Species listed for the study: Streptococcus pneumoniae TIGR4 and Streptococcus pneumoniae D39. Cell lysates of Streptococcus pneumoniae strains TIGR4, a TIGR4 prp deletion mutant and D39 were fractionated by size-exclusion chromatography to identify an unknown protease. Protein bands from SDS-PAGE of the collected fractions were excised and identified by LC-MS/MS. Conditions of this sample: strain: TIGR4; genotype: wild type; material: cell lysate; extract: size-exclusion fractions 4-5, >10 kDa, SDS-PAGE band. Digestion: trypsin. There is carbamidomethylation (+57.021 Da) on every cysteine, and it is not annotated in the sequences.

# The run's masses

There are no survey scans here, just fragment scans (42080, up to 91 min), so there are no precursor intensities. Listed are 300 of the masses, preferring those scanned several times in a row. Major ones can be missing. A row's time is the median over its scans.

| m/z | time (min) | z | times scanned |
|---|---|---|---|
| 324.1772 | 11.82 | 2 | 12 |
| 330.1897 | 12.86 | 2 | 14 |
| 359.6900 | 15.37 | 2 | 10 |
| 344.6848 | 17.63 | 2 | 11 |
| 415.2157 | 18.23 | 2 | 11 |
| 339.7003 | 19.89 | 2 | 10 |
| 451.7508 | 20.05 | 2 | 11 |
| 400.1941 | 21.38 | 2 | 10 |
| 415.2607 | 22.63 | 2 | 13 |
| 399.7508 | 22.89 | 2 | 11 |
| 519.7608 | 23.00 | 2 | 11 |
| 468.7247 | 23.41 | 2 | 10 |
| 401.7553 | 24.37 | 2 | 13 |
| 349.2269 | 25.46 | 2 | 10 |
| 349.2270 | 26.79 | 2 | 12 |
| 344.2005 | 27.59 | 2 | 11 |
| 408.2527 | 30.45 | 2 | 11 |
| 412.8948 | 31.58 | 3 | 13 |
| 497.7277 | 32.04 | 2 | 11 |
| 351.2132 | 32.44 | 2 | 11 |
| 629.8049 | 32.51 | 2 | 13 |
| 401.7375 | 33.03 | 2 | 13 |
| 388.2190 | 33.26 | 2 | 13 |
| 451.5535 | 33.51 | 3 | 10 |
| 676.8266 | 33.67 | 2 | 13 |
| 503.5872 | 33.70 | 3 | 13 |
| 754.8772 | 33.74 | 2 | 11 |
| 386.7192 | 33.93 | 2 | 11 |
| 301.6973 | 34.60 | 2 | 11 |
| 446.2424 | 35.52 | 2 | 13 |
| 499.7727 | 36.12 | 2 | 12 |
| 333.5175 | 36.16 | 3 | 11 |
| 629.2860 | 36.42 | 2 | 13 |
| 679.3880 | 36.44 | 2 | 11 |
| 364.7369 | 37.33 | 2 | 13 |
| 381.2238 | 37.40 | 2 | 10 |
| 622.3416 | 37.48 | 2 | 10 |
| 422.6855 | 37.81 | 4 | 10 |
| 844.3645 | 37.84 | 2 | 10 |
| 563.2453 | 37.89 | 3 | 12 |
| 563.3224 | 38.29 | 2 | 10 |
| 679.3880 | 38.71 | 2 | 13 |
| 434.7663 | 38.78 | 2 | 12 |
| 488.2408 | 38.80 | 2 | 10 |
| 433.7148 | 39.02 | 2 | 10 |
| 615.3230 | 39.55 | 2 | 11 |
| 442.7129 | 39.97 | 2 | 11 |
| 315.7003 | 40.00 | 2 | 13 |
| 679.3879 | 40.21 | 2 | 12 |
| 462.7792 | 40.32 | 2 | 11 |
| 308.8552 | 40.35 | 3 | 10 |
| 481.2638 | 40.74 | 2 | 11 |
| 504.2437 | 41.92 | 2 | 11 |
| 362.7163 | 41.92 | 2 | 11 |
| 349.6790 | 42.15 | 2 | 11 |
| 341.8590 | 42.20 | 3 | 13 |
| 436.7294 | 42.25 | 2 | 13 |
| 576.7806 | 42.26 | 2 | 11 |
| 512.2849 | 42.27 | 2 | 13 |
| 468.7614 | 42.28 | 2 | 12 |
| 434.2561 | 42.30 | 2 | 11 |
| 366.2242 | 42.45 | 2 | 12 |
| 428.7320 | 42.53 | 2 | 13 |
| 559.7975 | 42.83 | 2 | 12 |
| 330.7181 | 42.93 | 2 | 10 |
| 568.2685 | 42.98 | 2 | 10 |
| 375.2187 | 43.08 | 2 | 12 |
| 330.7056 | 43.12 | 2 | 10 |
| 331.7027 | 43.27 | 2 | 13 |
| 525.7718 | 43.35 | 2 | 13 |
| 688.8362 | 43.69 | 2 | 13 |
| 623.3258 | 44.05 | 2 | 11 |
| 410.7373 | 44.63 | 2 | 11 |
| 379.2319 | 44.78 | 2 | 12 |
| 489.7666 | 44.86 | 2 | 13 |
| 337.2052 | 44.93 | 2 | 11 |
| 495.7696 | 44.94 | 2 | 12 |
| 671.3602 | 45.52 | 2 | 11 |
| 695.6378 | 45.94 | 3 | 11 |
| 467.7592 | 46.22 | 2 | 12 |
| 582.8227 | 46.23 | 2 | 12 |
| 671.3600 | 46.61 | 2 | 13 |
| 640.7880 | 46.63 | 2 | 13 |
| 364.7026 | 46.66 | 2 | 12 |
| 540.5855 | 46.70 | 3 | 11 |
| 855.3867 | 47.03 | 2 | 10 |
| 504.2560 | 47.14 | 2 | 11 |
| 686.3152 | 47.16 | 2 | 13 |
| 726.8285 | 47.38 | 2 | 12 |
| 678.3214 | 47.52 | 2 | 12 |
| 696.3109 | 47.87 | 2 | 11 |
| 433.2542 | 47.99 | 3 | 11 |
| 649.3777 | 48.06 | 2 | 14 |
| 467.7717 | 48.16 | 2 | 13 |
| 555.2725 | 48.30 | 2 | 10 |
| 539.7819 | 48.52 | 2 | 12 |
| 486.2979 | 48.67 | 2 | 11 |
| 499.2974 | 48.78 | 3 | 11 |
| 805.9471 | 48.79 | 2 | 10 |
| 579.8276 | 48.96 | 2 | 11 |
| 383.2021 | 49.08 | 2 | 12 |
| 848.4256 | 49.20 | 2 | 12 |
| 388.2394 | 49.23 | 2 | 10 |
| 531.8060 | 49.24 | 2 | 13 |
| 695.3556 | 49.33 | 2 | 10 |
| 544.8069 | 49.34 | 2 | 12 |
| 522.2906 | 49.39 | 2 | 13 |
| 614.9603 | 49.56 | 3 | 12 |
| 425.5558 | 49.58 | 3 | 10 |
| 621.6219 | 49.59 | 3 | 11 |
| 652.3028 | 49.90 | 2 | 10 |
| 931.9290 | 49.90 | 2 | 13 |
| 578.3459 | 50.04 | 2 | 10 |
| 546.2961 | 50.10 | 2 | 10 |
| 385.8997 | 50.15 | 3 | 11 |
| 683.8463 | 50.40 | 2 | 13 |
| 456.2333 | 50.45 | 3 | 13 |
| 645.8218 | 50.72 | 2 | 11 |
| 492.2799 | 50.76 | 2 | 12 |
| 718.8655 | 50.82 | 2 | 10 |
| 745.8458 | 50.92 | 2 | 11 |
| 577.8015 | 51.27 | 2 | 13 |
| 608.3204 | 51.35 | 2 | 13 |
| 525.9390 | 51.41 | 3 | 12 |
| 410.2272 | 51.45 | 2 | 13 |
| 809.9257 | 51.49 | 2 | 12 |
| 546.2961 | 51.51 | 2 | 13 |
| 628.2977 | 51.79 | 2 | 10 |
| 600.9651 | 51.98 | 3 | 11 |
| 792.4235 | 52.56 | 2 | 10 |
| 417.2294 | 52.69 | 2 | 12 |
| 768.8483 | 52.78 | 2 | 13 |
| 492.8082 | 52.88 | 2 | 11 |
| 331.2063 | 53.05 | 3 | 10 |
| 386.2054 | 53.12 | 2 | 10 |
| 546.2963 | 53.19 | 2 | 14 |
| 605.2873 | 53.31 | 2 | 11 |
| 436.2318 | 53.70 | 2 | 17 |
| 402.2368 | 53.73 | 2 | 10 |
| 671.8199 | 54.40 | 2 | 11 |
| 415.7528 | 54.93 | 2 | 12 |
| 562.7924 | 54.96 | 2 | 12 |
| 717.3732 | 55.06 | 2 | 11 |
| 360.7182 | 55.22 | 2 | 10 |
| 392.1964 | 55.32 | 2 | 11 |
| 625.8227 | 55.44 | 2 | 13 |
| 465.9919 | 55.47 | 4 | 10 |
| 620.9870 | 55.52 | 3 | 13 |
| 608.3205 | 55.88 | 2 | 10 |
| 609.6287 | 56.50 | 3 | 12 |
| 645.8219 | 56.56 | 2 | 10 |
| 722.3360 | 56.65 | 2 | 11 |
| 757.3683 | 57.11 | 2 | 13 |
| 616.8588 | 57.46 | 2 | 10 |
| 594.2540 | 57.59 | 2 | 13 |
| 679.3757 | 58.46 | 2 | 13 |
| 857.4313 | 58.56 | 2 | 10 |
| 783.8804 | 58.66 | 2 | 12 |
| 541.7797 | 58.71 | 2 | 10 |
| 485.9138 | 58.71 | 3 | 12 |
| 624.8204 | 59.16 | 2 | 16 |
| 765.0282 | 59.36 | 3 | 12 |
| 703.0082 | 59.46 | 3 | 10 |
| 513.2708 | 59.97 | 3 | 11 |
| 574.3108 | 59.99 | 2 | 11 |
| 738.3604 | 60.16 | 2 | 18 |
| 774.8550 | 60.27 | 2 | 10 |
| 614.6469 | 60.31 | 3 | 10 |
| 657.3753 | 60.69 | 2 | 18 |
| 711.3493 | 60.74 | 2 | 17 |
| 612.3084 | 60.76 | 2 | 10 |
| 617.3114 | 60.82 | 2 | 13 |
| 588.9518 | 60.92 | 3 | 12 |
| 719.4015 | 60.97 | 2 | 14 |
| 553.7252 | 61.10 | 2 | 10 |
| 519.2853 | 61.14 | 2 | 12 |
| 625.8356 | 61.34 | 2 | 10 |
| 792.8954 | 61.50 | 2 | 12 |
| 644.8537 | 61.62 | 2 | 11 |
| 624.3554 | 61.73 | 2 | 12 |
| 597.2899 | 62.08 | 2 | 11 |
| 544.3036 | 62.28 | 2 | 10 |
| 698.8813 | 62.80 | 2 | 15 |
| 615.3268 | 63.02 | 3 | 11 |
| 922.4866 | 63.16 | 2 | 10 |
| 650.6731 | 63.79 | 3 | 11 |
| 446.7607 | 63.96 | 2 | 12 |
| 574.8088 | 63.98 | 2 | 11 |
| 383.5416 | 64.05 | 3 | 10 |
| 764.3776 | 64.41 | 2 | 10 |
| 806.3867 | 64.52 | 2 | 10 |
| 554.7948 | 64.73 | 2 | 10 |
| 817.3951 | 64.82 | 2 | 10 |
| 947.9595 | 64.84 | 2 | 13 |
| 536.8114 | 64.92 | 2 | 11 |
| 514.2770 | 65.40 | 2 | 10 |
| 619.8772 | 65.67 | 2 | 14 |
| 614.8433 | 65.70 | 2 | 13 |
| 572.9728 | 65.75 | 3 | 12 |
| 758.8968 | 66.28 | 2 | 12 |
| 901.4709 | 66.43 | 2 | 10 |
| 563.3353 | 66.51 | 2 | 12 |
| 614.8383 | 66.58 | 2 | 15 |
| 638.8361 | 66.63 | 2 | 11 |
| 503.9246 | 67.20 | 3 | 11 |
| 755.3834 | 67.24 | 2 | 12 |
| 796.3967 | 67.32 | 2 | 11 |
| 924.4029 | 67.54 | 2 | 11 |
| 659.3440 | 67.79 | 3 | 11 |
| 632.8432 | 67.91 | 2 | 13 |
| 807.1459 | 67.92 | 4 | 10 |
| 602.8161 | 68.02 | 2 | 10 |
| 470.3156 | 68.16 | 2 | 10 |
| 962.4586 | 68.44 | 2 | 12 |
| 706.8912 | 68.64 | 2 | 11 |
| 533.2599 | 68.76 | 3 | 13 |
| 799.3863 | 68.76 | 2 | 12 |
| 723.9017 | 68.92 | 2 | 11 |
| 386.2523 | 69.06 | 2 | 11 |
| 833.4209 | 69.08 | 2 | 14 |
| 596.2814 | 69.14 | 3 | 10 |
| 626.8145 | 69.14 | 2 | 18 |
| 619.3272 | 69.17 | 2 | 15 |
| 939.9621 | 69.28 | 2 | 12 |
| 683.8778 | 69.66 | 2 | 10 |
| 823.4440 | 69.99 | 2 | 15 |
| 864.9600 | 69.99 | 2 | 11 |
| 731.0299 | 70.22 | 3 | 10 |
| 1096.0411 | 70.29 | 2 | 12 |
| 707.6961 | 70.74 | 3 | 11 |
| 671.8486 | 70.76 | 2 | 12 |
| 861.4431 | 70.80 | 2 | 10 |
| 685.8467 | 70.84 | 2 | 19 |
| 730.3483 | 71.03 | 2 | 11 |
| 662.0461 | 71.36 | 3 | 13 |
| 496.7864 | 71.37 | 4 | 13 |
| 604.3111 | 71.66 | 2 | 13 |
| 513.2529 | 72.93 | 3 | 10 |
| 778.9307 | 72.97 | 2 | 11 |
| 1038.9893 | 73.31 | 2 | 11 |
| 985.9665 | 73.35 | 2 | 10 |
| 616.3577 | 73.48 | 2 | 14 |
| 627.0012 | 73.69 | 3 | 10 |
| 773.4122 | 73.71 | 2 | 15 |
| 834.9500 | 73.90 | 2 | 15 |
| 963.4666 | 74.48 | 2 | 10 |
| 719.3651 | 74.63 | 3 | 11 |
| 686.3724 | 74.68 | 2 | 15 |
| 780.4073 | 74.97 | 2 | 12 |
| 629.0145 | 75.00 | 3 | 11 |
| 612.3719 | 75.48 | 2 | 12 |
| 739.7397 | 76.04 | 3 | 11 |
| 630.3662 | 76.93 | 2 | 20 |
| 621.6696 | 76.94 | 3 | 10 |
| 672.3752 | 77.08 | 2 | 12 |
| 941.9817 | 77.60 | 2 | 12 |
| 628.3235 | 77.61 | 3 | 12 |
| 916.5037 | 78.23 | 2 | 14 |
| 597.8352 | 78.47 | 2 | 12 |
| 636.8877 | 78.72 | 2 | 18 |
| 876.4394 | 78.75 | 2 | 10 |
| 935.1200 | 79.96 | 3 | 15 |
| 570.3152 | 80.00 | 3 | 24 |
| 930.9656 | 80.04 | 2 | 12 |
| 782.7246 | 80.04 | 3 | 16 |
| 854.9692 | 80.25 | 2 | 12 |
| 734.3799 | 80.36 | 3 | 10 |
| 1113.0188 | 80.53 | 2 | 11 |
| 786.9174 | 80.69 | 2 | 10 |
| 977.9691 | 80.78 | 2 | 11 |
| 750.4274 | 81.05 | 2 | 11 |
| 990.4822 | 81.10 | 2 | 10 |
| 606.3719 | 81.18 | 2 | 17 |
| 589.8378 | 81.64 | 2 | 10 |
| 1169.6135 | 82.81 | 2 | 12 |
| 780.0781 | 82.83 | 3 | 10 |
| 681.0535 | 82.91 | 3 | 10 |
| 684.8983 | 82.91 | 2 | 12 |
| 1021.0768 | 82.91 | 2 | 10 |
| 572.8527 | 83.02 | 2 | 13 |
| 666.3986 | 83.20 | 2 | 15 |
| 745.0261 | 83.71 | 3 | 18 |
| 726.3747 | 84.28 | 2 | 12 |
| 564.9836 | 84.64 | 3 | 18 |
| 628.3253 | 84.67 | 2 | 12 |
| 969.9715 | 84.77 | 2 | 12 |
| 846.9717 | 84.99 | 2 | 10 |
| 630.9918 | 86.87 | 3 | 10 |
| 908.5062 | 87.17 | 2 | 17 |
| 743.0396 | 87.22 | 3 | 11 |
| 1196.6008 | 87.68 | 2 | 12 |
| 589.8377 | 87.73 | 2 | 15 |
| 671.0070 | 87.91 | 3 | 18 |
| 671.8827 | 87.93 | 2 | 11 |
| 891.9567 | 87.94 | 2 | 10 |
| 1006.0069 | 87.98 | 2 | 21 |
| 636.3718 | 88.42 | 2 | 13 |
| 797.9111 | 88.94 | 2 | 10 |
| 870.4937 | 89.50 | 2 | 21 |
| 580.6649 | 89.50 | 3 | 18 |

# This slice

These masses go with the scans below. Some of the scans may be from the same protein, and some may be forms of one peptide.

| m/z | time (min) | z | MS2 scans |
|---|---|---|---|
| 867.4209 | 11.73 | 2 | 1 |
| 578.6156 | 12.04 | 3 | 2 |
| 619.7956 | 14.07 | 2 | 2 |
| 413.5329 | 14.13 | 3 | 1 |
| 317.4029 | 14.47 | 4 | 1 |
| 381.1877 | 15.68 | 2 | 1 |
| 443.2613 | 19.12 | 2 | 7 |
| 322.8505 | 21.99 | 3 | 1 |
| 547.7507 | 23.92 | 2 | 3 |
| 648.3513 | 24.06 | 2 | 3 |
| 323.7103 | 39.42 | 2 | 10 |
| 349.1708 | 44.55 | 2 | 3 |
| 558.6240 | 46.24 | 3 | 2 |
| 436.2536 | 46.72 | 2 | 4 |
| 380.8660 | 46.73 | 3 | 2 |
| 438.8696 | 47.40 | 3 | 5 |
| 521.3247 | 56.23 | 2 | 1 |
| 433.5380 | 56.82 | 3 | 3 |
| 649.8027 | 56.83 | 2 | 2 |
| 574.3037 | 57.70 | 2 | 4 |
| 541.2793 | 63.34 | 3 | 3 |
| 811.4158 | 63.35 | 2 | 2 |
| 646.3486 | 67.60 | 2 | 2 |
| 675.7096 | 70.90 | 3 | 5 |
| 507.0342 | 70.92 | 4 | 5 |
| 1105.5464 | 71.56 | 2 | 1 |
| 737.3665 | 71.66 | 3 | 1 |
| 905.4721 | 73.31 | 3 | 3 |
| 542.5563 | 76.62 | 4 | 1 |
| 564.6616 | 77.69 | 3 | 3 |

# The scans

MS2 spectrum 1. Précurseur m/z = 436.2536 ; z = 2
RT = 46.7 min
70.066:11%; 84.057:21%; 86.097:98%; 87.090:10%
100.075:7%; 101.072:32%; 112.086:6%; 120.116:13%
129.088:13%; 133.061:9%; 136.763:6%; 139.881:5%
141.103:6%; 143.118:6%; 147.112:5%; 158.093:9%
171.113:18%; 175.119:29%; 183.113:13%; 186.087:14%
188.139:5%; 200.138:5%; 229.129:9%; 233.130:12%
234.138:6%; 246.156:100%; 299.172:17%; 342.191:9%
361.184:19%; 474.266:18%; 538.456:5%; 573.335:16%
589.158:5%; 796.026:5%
Peak labels: 175.119: y1 +R, 246.156: y2 +A, 361.184: y3 +D, 474.266: y4 +L, 573.335: y5 +V, 171.113: b2 +LG, 299.172: b3 +Q, 158.093: y1-NH3, 229.129: y2-NH3, 143.118: a2, 186.087: int GQ, 86.097: Imm-L/I, 101.072: Imm-Q, 112.086: Imm-R-NH3
Candidates, best first: {"LGQVLDAR": 0.99}
Source protein: S1 motif domain-containing protein (SPD_0836, A0A0H2ZLJ5)

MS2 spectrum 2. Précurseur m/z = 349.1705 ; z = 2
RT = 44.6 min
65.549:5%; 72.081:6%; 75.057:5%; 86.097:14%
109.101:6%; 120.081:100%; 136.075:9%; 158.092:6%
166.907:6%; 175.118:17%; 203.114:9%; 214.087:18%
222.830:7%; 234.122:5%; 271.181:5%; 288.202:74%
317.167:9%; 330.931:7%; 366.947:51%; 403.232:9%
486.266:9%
Peak labels: none made
Candidates, best first: no reliable match

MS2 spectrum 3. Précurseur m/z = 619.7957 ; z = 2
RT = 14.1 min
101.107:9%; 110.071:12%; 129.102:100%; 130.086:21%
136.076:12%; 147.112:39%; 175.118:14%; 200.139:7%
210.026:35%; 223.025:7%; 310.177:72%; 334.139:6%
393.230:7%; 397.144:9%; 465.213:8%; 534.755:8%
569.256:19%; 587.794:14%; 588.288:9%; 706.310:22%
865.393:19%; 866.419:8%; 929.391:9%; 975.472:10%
Peak labels: 147.112: y1 +K, 310.177: y2 +Y, 569.256: y5 +SGD, 706.310: y6 +H, 200.139: b2 +KA, 465.213: b9²⁺, 129.102: y1-H2O, 130.086: y1-NH3, 101.107: a1, 587.794: prec-CH4SO²⁺, 397.144: int HSGD, 110.071: Imm-H, 136.076: Imm-Y
Candidates, best first: {"KASM[+15.9949]VHSGDYK": 0.99}
Source protein: Large ribosomal subunit protein bL35 (rpmI, Q04KW8)

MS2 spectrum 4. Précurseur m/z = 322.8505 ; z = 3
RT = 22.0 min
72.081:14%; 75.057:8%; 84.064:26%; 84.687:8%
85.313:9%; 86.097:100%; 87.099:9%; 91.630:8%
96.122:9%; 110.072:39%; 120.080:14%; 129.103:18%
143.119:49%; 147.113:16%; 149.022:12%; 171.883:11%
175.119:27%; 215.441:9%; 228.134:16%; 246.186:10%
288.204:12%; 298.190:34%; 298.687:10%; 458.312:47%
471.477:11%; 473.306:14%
Peak labels: 175.119: y1 +R, 288.204: y2 +L, 458.312: y4 +GL, 298.190: y5²⁺ +H, 86.097: Imm-L/I, 110.072: Imm-H, 87.099: Imm-L/I iso1
Candidates, best first: {"LEEHGLLR": 0.95}
Source protein: Ribonuclease J (rnj, A0A0H2ZMS9)

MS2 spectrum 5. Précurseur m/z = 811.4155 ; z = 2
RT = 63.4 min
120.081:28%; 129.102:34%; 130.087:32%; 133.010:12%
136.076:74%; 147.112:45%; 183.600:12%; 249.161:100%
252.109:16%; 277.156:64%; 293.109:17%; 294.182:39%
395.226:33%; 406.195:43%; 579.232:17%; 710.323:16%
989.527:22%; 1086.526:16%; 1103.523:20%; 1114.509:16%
Peak labels: 147.112: y1 +K, 294.182: y2 +F, 395.226: y3 +T, 277.156: b2 +LY, 406.195: b3 +E, 1114.509: b9, 129.102: y1-H2O, 130.087: y1-NH3, 1086.526: y9-NH3, 249.161: a2, 252.109: int NH, 120.081: Imm-F, 136.076: Imm-Y
Candidates, best first: {"LYEINHNTELTFK": 0.99}
Source protein: Ribonuclease J (rnj, A0A0H2ZMS9)

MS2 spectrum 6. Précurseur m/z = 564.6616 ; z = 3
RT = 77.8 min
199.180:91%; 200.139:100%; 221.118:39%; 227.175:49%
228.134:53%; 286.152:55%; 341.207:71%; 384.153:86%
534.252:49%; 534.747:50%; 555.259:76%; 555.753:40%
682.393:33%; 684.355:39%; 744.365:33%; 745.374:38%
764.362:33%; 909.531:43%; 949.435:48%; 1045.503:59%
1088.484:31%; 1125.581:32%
Peak labels: 682.393: y6, 909.531: y9 +AGV, 1125.581: y11 +SE, 227.175: b2 +LI, 199.180: a2, 228.134: int AGV
Candidates, best first: {"LINIISEAGVEVIHGK": 0.90}
Source protein: Ribonuclease J (rnj, A0A0H2ZMS9)

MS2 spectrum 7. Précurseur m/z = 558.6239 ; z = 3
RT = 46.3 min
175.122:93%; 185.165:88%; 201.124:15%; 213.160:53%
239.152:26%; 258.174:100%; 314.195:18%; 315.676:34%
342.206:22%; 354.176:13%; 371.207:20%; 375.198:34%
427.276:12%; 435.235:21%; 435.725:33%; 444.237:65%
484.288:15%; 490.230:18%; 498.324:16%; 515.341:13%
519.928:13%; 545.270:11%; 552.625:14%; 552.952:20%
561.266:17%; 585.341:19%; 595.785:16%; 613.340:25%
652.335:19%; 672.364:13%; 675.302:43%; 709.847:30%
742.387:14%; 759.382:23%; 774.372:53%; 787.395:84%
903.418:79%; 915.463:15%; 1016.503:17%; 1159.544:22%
Peak labels: 175.122: y1 +R, 515.341: y4 +AIR, 258.174: y4²⁺, 444.237: y7²⁺ +QED, 545.270: y9²⁺ +SD, 595.785: y10²⁺ +T, 652.335: y11²⁺ +L, 709.847: y12²⁺ +D, 371.207: b3 +VRD, 484.288: b4 +L, 585.341: b5 +T, 672.364: b6 +S, 787.395: b7 +D, 915.463: b8 +Q, 1159.544: b10 +ED, 314.195: y2-NH3, 427.276: y3-NH3, 498.324: y4-NH3, 613.340: y5-NH3, 742.387: y6-NH3, 435.235: y7-H2O²⁺, 435.725: y7-NH3²⁺, 239.152: b2-NH3, 354.176: b3-NH3, 552.625: prec-H2O³⁺, 552.952: prec-NH3³⁺
Candidates, best first: {"VRDLTSDQEDAIRR": 0.99}
Source protein: Small ribosomal subunit protein uS13 (rpsM, Q04ML3)
Probably mixed in: VLEVNADAER (2+, m/z 558.29): 213.160: b2, 342.206: b3, 375.198: y3, 561.266: y5, 675.302: y6, 774.372: y7, 903.418: y8, 1016.503: y9

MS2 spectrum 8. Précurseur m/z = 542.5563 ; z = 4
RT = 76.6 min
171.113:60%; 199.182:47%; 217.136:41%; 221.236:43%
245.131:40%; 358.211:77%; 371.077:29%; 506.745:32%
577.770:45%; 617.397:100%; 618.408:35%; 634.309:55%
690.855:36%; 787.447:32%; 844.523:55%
Peak labels: 617.397: y5, 844.523: y8 +GGI, 171.113: b2 +AV, 690.855: b13²⁺, 358.211: int IPF
Candidates, best first: {"AVLITHGHEDHIGGIPFLLK": 0.60, "none of these": 0.40}
Source protein: Ribonuclease J (rnj, A0A0H2ZMS9), if the peptide is right

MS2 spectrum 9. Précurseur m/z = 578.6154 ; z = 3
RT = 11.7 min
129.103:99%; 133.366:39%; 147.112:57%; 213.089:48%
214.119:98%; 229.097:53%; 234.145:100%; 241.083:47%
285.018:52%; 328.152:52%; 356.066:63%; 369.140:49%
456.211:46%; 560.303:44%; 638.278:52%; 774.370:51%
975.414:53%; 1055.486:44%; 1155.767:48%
Peak labels: 147.112: y1 +K, 774.370: y7, 456.211: y8²⁺ +H, 1055.486: y10 +SG, 214.119: b2 +VN, 129.103: y1-H2O, 560.303: b5-H2O
Candidates, best first: {"VNNIHTSGHGGQQEQK": 0.90}
Source protein: Ribonuclease J (rnj, A0A0H2ZMS9)

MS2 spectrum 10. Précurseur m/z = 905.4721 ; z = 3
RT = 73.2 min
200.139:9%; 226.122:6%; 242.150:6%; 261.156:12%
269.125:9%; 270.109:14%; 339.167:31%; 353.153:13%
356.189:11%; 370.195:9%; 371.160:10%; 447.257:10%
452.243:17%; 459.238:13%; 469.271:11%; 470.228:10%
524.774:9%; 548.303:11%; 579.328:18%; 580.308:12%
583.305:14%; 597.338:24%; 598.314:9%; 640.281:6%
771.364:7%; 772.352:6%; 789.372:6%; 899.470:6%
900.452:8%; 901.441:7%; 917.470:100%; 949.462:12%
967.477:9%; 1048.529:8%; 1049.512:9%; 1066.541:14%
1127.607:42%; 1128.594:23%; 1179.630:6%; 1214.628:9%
Peak labels: 261.156: y2 +NK, 447.257: y4 +SV, 548.303: y5 +T, 917.470: y9, 459.238: y9²⁺, 1127.607: y11 +PI, 1214.628: y12 +S, 356.189: b3 +QVQ, 469.271: b4 +L, 597.338: b5 +Q, 967.477: b9, 1066.541: b10 +V, 1179.630: b11 +I, 900.452: y9-NH3, 339.167: b3-NH3, 452.243: b4-NH3, 579.328: b5-H2O, 580.308: b5-NH3, 949.462: b9-H2O, 1048.529: b10-H2O, 1049.512: b10-NH3, 200.139: a2, 899.470: prec-H2O³⁺, 242.150: int QL, 269.125: int PGN, 270.109: int PGD, 583.305: int PGDTVI
Candidates, best first: {"QVQLQPGDTVIFSSSPIPGNTTSVNK": 0.90}
Source protein: Ribonuclease J (rnj, A0A0H2ZMS9)

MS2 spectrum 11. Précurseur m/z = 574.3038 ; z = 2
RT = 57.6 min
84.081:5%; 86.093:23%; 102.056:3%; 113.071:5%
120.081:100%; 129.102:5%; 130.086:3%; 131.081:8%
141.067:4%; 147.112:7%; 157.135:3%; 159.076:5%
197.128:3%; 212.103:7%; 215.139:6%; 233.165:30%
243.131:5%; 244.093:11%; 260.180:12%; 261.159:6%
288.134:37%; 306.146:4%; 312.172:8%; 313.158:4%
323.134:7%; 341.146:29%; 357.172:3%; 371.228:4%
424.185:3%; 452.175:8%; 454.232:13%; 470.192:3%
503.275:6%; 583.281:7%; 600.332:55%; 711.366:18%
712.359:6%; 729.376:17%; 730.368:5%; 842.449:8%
Peak labels: 147.112: y1 +K, 503.275: y4 +NEI, 600.332: y5 +P, 729.376: y6 +E, 842.449: y7 +I, 159.076: b2 +GT, 306.146: b3 +F, 129.102: y1-H2O, 130.086: y1-NH3, 371.228: y3-H2O, 711.366: y6-H2O, 712.359: y6-NH3, 141.067: b2-H2O, 288.134: b3-H2O, 131.081: a2, 212.103: int PN, 215.139: int IE-CO, 233.165: int FI-CO, 243.131: int IE, 244.093: int NE, 261.159: int FI, 323.134: int EPN-H2O, 341.146: int EPN, 357.172: int NEI, 84.081: Imm-K-NH3, 86.093: Imm-L/I, 102.056: Imm-E, 120.081: Imm-F
Candidates, best first: {"GTFIEPNEIK": 0.99}
Source protein: Ribonuclease J (rnj, A0A0H2ZMS9)

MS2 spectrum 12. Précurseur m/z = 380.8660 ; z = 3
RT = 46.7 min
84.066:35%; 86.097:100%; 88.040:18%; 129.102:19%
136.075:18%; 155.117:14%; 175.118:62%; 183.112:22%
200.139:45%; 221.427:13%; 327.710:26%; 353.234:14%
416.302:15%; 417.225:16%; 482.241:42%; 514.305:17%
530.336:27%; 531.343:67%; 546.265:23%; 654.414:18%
Peak labels: 175.118: y1 +R, 482.241: y4 +GSY, 417.225: b3 +RLM[+15.9949], 546.265: b4 +E, 86.097: Imm-L/I, 136.075: Imm-Y
Candidates, best first: {"RLM[+15.9949]EIGSYR": 0.99}
Source protein: Small ribosomal subunit protein uS13 (rpsM, Q04ML3)

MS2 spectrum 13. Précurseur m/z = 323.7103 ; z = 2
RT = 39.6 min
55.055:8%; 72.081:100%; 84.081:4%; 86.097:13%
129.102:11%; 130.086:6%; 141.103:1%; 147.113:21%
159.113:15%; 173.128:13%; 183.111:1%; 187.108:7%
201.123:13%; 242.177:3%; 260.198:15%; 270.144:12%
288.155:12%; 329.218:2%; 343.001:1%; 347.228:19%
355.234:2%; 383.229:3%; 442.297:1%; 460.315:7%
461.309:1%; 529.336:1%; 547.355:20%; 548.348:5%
Peak labels: none made
Candidates, best first: no peptide assigned

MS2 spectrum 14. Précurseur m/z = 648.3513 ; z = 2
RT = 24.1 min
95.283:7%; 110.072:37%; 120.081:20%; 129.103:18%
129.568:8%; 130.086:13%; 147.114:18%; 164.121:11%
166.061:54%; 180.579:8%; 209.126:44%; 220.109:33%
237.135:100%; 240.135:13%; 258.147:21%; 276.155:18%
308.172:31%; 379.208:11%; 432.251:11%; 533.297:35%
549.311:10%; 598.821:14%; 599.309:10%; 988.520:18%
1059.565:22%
Peak labels: 147.114: y1 +K, 276.155: y2 +E, 432.251: y4 +GV, 533.297: y5 +T, 988.520: y10, 1059.565: y11 +A, 598.821: y12²⁺ +H, 237.135: b2 +VH, 308.172: b3 +A, 549.311: b6 +GLA, 129.103: y1-H2O, 130.086: y1-NH3, 258.147: y2-H2O, 379.208: int HAGL, 110.072: Imm-H
Candidates, best first: {"VHAGLAVDTGVEK": 0.99}
Source protein: Ribonuclease J (rnj, A0A0H2ZMS9)

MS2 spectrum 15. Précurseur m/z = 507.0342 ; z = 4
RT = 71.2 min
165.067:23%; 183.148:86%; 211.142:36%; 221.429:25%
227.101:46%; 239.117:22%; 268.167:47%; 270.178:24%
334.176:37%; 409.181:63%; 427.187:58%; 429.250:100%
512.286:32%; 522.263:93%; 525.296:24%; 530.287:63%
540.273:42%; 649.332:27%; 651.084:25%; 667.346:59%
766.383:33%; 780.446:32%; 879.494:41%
Peak labels: 429.250: y4, 530.287: y5 +T, 667.346: y6 +H, 334.176: y6²⁺, 780.446: y7 +I, 879.494: y8 +V, 525.296: y10²⁺ +GI, 427.187: b4, 540.273: b5 +I, 766.383: b7 +PE, 512.286: y5-H2O, 649.332: y6-H2O, 409.181: b4-H2O, 522.263: b5-H2O, 183.148: int IP-CO, 211.142: int IP, 227.101: int PE, 270.178: int GIV
Candidates, best first: {"TTHSIPEPLGIVIHTPQGK": 0.90}
Source protein: Ribonuclease J (rnj, A0A0H2ZMS9)

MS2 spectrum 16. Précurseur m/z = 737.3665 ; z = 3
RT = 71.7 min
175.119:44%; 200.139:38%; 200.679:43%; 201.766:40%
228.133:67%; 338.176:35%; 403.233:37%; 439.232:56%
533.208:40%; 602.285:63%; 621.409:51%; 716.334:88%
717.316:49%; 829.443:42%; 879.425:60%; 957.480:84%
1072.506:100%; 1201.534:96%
Peak labels: 175.119: y1 +R, 338.176: y2 +Y, 439.232: y3 +T, 602.285: y4 +Y, 716.334: y5 +N, 957.480: y7 +QL, 1072.506: y8 +D, 1201.534: y9 +E, 228.133: b2 +QV, 879.425: b9-NH3, 200.139: a2
Candidates, best first: {"QVAGVNAQQLEDQLNYTYR": 0.99}
Source protein: Membrane protein putative (SPD_0159, A0A0H2ZPA5)

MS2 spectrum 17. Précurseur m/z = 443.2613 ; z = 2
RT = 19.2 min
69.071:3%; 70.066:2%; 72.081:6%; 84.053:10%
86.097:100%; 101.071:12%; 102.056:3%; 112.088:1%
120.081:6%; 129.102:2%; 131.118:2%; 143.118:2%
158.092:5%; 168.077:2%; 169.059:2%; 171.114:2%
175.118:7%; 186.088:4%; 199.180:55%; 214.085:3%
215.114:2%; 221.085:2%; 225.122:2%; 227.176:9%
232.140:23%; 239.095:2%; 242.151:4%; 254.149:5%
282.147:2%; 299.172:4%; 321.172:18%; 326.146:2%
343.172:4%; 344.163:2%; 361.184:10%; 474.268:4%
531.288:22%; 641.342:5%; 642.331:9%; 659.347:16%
Peak labels: 175.118: y1 +R, 232.140: y2 +G, 361.184: y3 +E, 474.268: y4 +I, 531.288: y5 +G, 659.347: y6 +Q, 227.176: b2 +II, 158.092: y1-NH3, 215.114: y2-NH3, 343.172: y3-H2O, 641.342: y6-H2O, 321.172: y6-H2O²⁺, 199.180: a2, 143.118: int GI-CO, 171.114: int GI, 186.088: int QG, 242.151: int IQ, 299.172: int IQG, 86.097: Imm-L/I, 101.071: Imm-Q, 102.056: Imm-E, 112.088: Imm-R-NH3
Candidates, best first: {"IIQGIEGR": 0.99}
Source protein: Ribonuclease J (rnj, A0A0H2ZMS9)

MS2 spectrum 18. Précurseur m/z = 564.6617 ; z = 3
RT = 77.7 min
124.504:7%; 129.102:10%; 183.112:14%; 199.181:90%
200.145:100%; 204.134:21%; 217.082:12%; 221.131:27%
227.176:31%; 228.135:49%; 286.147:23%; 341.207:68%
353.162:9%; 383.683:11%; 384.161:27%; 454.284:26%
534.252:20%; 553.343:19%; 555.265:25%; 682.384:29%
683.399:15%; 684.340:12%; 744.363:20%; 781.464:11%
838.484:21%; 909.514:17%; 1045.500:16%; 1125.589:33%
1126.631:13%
Same precursor as scan 6 and at about the same time. Recurring here: scan 6's b2, y6, y9 and y11.
Peak labels: 204.134: y2 +GK, 454.284: y4 +IH, 553.343: y5 +V, 682.384: y6 +E, 781.464: y7 +V, 838.484: y8 +G, 909.514: y9 +A, 1125.589: y11 +SE, 227.176: b2 +LI, 129.102: y1-H2O, 199.181: a2, 228.135: int AGV
Candidates, best first: {"LINIISEAGVEVIHGK": 0.99}
Source protein: Ribonuclease J (rnj, A0A0H2ZMS9)

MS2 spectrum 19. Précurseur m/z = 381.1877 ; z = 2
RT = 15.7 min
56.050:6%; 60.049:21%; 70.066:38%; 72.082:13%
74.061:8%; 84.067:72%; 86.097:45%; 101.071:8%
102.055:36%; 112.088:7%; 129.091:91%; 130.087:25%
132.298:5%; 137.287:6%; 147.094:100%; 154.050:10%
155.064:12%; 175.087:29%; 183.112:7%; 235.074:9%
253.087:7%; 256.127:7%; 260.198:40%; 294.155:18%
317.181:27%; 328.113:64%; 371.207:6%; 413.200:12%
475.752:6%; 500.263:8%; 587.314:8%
Peak labels: 260.198: y2 +IK, 587.314: y5 +PDD, 294.155: y5²⁺, 130.087: y1-NH3, 328.113: int PDD, 70.066: Imm-P, 86.097: Imm-L/I
Candidates, best first: {"SSPDDIK": 0.85, "none of these": 0.15}
Source protein: S1 motif domain-containing protein (SPD_0836, A0A0H2ZLJ5)

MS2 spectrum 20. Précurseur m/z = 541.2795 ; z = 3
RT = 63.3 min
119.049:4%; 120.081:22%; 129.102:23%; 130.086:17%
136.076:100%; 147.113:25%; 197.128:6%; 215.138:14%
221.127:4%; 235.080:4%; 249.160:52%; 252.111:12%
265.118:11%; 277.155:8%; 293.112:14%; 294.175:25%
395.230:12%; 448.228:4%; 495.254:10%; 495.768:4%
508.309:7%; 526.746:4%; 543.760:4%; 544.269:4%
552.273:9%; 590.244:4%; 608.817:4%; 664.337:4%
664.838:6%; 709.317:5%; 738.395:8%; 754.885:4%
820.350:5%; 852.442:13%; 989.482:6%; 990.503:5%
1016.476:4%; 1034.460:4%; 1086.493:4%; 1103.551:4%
The same neutral mass as scan 5, in a different charge state and at about the same time. Shared peaks include scan 5's b2, y1, y2 and y3.
Peak labels: 147.113: y1 +K, 294.175: y2 +F, 395.230: y3 +T, 508.309: y4 +L, 738.395: y6 +TE, 852.442: y7 +N, 495.254: y8²⁺ +H, 1103.551: y9 +N, 552.273: y9²⁺, 608.817: y10²⁺ +I, 754.885: y12²⁺ +YE, 277.155: b2 +LY, 664.838: b11²⁺, 129.102: y1-H2O, 130.086: y1-NH3, 543.760: y9-NH3²⁺, 664.337: y11-H2O²⁺, 249.160: a2, 197.128: int LT-H2O, 215.138: int LT, 252.111: int NH, 265.118: int YE-CO, 293.112: int YE, 120.081: Imm-F, 136.076: Imm-Y
Candidates, best first: {"LYEINHNTELTFK": 0.99}
Source protein: Ribonuclease J (rnj, A0A0H2ZMS9)

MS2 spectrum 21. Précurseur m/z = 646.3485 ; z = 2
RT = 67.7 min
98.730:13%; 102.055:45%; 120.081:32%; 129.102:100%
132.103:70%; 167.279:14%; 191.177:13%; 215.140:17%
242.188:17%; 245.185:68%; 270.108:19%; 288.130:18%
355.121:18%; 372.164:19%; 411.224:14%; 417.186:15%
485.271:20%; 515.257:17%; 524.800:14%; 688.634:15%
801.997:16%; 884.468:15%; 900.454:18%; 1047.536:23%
Peak labels: 132.103: y1 +I, 245.185: y2 +L, 242.188: b2 +IK, 485.271: b4 +QD, 900.454: b8-H2O, 515.257: b9-H2O²⁺, 102.055: Imm-E, 120.081: Imm-F
Candidates, best first: {"IKQDQFGTELI": 0.90}
Source protein: S1 motif domain-containing protein (SPD_0836, A0A0H2ZLJ5)

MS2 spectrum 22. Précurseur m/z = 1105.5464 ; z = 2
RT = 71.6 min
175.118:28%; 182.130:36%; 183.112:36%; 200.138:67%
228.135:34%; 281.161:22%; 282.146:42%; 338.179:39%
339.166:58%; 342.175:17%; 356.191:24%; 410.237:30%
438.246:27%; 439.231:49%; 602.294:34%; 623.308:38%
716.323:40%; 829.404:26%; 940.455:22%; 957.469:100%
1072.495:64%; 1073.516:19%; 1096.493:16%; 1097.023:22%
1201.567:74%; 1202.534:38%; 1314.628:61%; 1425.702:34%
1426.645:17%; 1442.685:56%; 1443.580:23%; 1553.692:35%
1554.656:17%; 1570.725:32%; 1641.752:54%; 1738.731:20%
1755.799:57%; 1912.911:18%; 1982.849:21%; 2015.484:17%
Same neutral mass as scan 16, in a different charge state and at about the same time. Shared peaks include that scan's b2, y1, y2, y3, y4, y5, y7 and y8.
Peak labels: 175.118: y1 +R, 338.179: y2 +Y, 439.231: y3 +T, 602.294: y4 +Y, 716.323: y5 +N, 829.404: y6 +L, 957.469: y7 +Q, 1072.495: y8 +D, 1201.567: y9 +E, 1314.628: y10 +L, 1442.685: y11 +Q, 1570.725: y12 +Q, 1755.799: y14 +NA, 228.135: b2 +QV, 356.191: b4 +AG, 940.455: y7-NH3, 1553.692: y12-NH3, 281.161: b3-H2O, 282.146: b3-NH3, 339.166: b4-NH3, 623.308: b7-NH3, 200.138: a2, 1097.023: prec-NH3²⁺, 342.175: int AGVN
Candidates, best first: {"QVAGVNAQQLEDQLNYTYR": 0.99}
Source protein: Membrane protein putative (SPD_0159, A0A0H2ZPA5)

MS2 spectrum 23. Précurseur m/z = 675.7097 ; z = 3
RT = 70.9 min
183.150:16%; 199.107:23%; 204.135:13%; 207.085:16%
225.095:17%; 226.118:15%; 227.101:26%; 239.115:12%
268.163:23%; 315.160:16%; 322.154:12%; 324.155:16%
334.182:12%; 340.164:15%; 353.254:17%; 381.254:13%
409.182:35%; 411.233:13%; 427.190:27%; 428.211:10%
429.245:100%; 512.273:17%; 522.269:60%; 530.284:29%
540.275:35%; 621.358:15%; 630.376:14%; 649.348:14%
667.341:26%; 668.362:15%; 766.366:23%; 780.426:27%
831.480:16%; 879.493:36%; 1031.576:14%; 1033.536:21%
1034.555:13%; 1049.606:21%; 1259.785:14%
The same neutral mass as scan 15, at another charge and at about the same time. Shared peaks include scan 15's b4, b5, b7, y4, y5, y6, y6²⁺ and y8.
Peak labels: 204.135: y2 +GK, 429.245: y4 +PQ, 530.284: y5 +T, 667.341: y6 +H, 334.182: y6²⁺, 780.426: y7 +I, 879.493: y8 +V, 1049.606: y10 +GI, 630.376: y12²⁺ +PL, 340.164: b3 +TTH, 427.190: b4 +S, 540.275: b5 +I, 766.366: b7 +PE, 1033.536: b10 +PLG, 315.160: y3-NH3, 411.233: y4-H2O, 512.273: y5-H2O, 649.348: y6-H2O, 322.154: b3-H2O, 409.182: b4-H2O, 522.269: b5-H2O, 199.107: int TP, 226.118: int PQ, 227.101: int PE, 239.115: int TH, 268.163: int PLG, 324.155: int PEP
Candidates, best first: {"TTHSIPEPLGIVIHTPQGK": 0.99}
Source protein: Ribonuclease J (rnj, A0A0H2ZMS9)

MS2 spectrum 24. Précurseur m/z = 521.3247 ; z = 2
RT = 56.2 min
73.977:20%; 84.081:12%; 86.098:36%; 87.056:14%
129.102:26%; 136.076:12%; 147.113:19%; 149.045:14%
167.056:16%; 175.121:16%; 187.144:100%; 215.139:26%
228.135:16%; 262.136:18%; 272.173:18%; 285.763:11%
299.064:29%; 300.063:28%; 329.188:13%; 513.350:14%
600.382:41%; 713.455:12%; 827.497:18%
Peak labels: 175.121: y1 +R, 272.173: y2 +P, 513.350: y4 +LK, 600.382: y5 +S, 713.455: y6 +L, 827.497: y7 +N, 215.139: b2 +TL, 329.188: b3 +N, 187.144: a2, 228.135: int LN, 84.081: Imm-K-NH3, 86.098: Imm-L/I, 87.056: Imm-N
Candidates, best first: {"TLNLSLKPR": 0.99}
Source protein: S1 motif domain-containing protein (SPD_0836, A0A0H2ZLJ5)

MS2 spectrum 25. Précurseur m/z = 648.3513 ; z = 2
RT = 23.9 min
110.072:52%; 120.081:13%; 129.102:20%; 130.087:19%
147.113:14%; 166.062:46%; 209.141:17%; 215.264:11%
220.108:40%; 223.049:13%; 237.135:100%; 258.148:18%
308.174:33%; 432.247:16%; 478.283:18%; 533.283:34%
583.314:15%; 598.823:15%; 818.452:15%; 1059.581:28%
The same precursor as scan 14 and at about the same time. Recurring here: that scan's b2, b3, y1, y4, y11 and y12²⁺.
Peak labels: 147.113: y1 +K, 432.247: y4 +GVE, 533.283: y5 +T, 1059.581: y11, 598.823: y12²⁺ +H, 237.135: b2 +VH, 308.174: b3 +A, 478.283: b5 +GL, 129.102: y1-H2O, 130.087: y1-NH3, 258.148: y2-H2O, 209.141: a2, 110.072: Imm-H
Candidates, best first: {"VHAGLAVDTGVEK": 0.99}
Source protein: Ribonuclease J (rnj, A0A0H2ZMS9)

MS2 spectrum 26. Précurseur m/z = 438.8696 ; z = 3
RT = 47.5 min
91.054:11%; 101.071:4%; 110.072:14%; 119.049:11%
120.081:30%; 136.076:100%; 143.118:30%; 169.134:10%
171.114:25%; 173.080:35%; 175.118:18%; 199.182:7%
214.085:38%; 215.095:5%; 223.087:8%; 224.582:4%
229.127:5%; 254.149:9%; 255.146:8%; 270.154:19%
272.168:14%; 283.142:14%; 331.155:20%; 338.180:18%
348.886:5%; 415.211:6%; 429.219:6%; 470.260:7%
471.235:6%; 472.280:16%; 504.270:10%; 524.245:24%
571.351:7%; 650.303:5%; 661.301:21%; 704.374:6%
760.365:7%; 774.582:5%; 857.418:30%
Peak labels: 175.118: y1 +R, 338.180: y2 +Y, 524.245: y4 +GE, 661.301: y5 +H, 331.155: y5²⁺, 760.365: y6 +V, 857.418: y7 +P, 429.219: y7²⁺, 283.142: a2, 110.072: Imm-H, 120.081: Imm-F, 136.076: Imm-Y
Candidates, best first: {"YFM[+15.9949]PVHGEYR": 0.99}
Source protein: Ribonuclease J (rnj, A0A0H2ZMS9)

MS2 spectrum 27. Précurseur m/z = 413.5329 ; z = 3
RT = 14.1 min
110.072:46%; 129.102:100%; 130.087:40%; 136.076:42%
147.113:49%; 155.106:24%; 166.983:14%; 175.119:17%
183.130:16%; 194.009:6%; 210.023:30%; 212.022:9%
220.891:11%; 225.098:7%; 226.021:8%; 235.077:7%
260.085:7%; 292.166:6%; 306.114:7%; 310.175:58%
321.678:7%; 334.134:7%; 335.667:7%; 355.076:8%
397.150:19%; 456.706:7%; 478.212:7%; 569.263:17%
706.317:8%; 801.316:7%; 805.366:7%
Same neutral mass as scan 3, at another charge and at about the same time. Recurring here: scan 3's y1, y2, y5 and y6.
Peak labels: 147.113: y1 +K, 310.175: y2 +Y, 569.263: y5 +SGD, 706.317: y6 +H, 335.667: b6²⁺, 129.102: y1-H2O, 130.087: y1-NH3, 292.166: y2-H2O, 456.706: b9-NH3²⁺, 225.098: int HS, 235.077: int SM[+15.9949], 306.114: int ASM[+15.9949], 397.150: int HSGD, 110.072: Imm-H, 136.076: Imm-Y
Candidates, best first: {"KASM[+15.9949]VHSGDYK": 0.90}
Source protein: Large ribosomal subunit protein bL35 (rpmI, Q04KW8)

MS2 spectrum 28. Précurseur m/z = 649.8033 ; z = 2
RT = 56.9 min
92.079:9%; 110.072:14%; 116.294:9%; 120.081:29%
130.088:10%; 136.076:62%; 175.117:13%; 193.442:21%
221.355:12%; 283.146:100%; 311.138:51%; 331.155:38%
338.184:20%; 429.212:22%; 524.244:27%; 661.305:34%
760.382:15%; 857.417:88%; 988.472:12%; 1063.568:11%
Compared with scan 26, this peptide measures about 15.99 Da lighter. Shared peaks include scan 26's y1, y2, y4, y5, y5²⁺, y6, y7 and y7²⁺.
Peak labels: 175.117: y1 +R, 338.184: y2 +Y, 524.244: y4 +GE, 661.305: y5 +H, 331.155: y5²⁺, 760.382: y6 +V, 857.417: y7 +P, 429.212: y7²⁺, 988.472: y8 +M, 311.138: b2 +YF, 283.146: a2, 110.072: Imm-H, 120.081: Imm-F, 136.076: Imm-Y
Candidates, best first: {"YFMPVHGEYR": 0.99}
Source protein: Ribonuclease J (rnj, A0A0H2ZMS9)

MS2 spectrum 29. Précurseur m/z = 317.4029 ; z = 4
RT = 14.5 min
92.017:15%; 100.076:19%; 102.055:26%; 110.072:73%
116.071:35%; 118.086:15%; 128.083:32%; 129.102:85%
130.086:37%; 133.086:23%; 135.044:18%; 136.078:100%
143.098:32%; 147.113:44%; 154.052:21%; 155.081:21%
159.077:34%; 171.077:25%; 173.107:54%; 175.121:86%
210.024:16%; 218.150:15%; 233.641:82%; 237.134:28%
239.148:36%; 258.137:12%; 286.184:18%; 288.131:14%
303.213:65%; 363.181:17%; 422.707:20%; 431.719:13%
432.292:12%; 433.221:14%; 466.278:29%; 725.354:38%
Peak labels: 175.121: y1 +R, 303.213: y2 +K, 466.278: y3 +Y, 233.641: y3²⁺, 725.354: y6 +SGD, 363.181: y6²⁺, 431.719: y7²⁺ +H, 159.077: b2 +AS, 286.184: y2-NH3, 422.707: y7-H2O²⁺, 237.134: int VH, 110.072: Imm-H, 136.078: Imm-Y
Candidates, best first: {"ASM[+15.9949]VHSGDYKR": 0.99}
Source protein: Large ribosomal subunit protein bL35 (rpmI, Q04KW8)

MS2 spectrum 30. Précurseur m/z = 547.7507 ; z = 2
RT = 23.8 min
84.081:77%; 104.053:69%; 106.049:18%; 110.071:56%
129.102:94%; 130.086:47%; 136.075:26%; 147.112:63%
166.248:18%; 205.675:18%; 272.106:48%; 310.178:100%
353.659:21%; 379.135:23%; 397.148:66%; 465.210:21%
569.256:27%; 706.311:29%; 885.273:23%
Relative to scan 3, the neutral mass is about 144.09 Da lighter. Shared peaks include that scan's y1, y2, y5 and y6.
Peak labels: 147.112: y1 +K, 310.178: y2 +Y, 569.256: y5 +SGD, 706.311: y6 +H, 353.659: y6²⁺, 129.102: y1-H2O, 130.086: y1-NH3, 272.106: b3-H2O, 397.148: int HSGD, 84.081: Imm-K-NH3, 104.053: Imm-M, 110.071: Imm-H, 136.075: Imm-Y
Candidates, best first: {"ASMVHSGDYK": 0.90}
Source protein: Large ribosomal subunit protein bL35 (rpmI, Q04KW8)

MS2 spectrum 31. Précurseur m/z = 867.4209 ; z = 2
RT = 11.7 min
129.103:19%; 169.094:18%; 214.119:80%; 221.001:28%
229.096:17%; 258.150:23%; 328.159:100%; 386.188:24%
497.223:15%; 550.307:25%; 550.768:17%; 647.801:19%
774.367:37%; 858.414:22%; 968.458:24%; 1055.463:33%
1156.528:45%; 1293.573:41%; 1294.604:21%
The same neutral mass as scan 9, at another charge and at about the same time. The peaks in common include scan 9's b2, y7 and y10.
Peak labels: 774.367: y7, 968.458: y9 +GH, 1055.463: y10 +S, 1156.528: y11 +T, 1293.573: y12 +H, 214.119: b2 +VN, 328.159: b3 +N, 129.103: y1-H2O, 258.150: y2-NH3, 858.414: prec-H2O²⁺
Candidates, best first: {"VNNIHTSGHGGQQEQK": 0.90}
Source protein: Ribonuclease J (rnj, A0A0H2ZMS9)

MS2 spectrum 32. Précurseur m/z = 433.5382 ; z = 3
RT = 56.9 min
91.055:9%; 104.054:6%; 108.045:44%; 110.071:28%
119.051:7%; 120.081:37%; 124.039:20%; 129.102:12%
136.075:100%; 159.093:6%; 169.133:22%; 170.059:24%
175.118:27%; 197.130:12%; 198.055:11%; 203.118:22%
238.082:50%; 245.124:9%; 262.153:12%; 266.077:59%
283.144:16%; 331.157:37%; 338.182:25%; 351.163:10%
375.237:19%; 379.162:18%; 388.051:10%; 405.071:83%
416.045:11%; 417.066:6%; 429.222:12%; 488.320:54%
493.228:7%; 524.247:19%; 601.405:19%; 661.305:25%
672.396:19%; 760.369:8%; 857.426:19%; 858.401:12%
Same neutral mass as scan 28, at another charge and at about the same time. Shared peaks include scan 28's y1, y2, y4, y5, y5²⁺, y6 and y7.
Peak labels: 175.118: y1 +R, 338.182: y2 +Y, 524.247: y4 +GE, 661.305: y5 +H, 331.157: y5²⁺, 760.369: y6 +V, 857.426: y7 +P, 283.144: a2, 104.054: Imm-M, 110.071: Imm-H, 120.081: Imm-F, 136.075: Imm-Y
Candidates, best first: {"YFMPVHGEYR": 0.99}
Source protein: Ribonuclease J (rnj, A0A0H2ZMS9)

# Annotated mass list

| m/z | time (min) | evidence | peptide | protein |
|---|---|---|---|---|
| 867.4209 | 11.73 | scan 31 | VNNIHTSGHGGQQEQK | rnj |
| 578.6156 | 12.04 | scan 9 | VNNIHTSGHGGQQEQK | rnj |
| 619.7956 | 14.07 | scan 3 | KASM[+15.9949]VHSGDYK | rpmI |
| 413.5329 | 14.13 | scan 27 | KASM[+15.9949]VHSGDYK | rpmI |
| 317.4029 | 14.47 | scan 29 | ASM[+15.9949]VHSGDYKR | rpmI |
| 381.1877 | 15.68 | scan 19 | SSPDDIK | S1 motif domain-containing protein (A0A0H2ZLJ5) |
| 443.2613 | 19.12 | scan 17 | IIQGIEGR | rnj |
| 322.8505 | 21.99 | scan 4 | LEEHGLLR | rnj |
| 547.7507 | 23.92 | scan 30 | ASMVHSGDYK | rpmI |
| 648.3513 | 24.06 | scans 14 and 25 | VHAGLAVDTGVEK | rnj |
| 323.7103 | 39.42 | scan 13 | no label | - |
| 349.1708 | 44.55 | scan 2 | no label | - |
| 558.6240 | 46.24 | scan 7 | VRDLTSDQEDAIRR | rpsM |
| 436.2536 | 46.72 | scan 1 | LGQVLDAR | S1 motif domain-containing protein (A0A0H2ZLJ5) |
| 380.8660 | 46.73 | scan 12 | RLM[+15.9949]EIGSYR | rpsM |
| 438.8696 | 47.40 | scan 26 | YFM[+15.9949]PVHGEYR | rnj |
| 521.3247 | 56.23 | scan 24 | TLNLSLKPR | S1 motif domain-containing protein (A0A0H2ZLJ5) |
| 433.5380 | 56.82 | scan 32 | YFMPVHGEYR | rnj |
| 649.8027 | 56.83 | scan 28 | YFMPVHGEYR | rnj |
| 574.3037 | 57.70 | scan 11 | GTFIEPNEIK | rnj |
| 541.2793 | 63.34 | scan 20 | LYEINHNTELTFK | rnj |
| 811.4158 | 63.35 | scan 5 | LYEINHNTELTFK | rnj |
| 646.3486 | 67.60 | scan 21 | IKQDQFGTELI | S1 motif domain-containing protein (A0A0H2ZLJ5) |
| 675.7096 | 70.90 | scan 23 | TTHSIPEPLGIVIHTPQGK | rnj |
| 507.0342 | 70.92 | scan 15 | TTHSIPEPLGIVIHTPQGK | rnj |
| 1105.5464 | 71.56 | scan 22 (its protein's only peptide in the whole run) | QVAGVNAQQLEDQLNYTYR | Membrane protein putative (A0A0H2ZPA5) (rests on one peptide) |
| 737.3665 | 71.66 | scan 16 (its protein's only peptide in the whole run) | QVAGVNAQQLEDQLNYTYR | Membrane protein putative (A0A0H2ZPA5) (rests on one peptide) |
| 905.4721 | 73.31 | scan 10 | QVQLQPGDTVIFSSSPIPGNTTSVNK | rnj |
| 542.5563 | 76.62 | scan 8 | AVLITHGHEDHIGGIPFLLK (uncertain) | rnj, if the peptide is right |
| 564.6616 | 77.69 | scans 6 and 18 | LINIISEAGVEVIHGK | rnj |

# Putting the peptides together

- Scans 1, 19, 21 and 24: 4 peptides of S1 motif domain-containing protein (SPD_0836, A0A0H2ZLJ5). These scans cover residues 204-211, 221-229, 258-264 and 287-297 of its 297 residues.
- Scans 3, 27, 29 and 30: 3 peptides of Large ribosomal subunit protein bL35 (rpmI, Q04KW8). These scans cover residues 46-57 of its 66 residues.
- Scans 4, 5, 6, 9, 10, 11, 14, 15, 17, 18, 20, 23, 25, 26, 28, 31 and 32: 10 peptides of Ribonuclease J (rnj, A0A0H2ZMS9). These scans cover residues 109-116, 120-132, 141-159, 219-226, 278-287, 319-376, 386-395 and 399-411 of its 559 residues. Scan 8 may belong here too.
- Scans 7 and 12: 2 peptides of Small ribosomal subunit protein uS13 (rpsM, Q04ML3). These scans cover residues 45-58 and 79-87 of its 121 residues.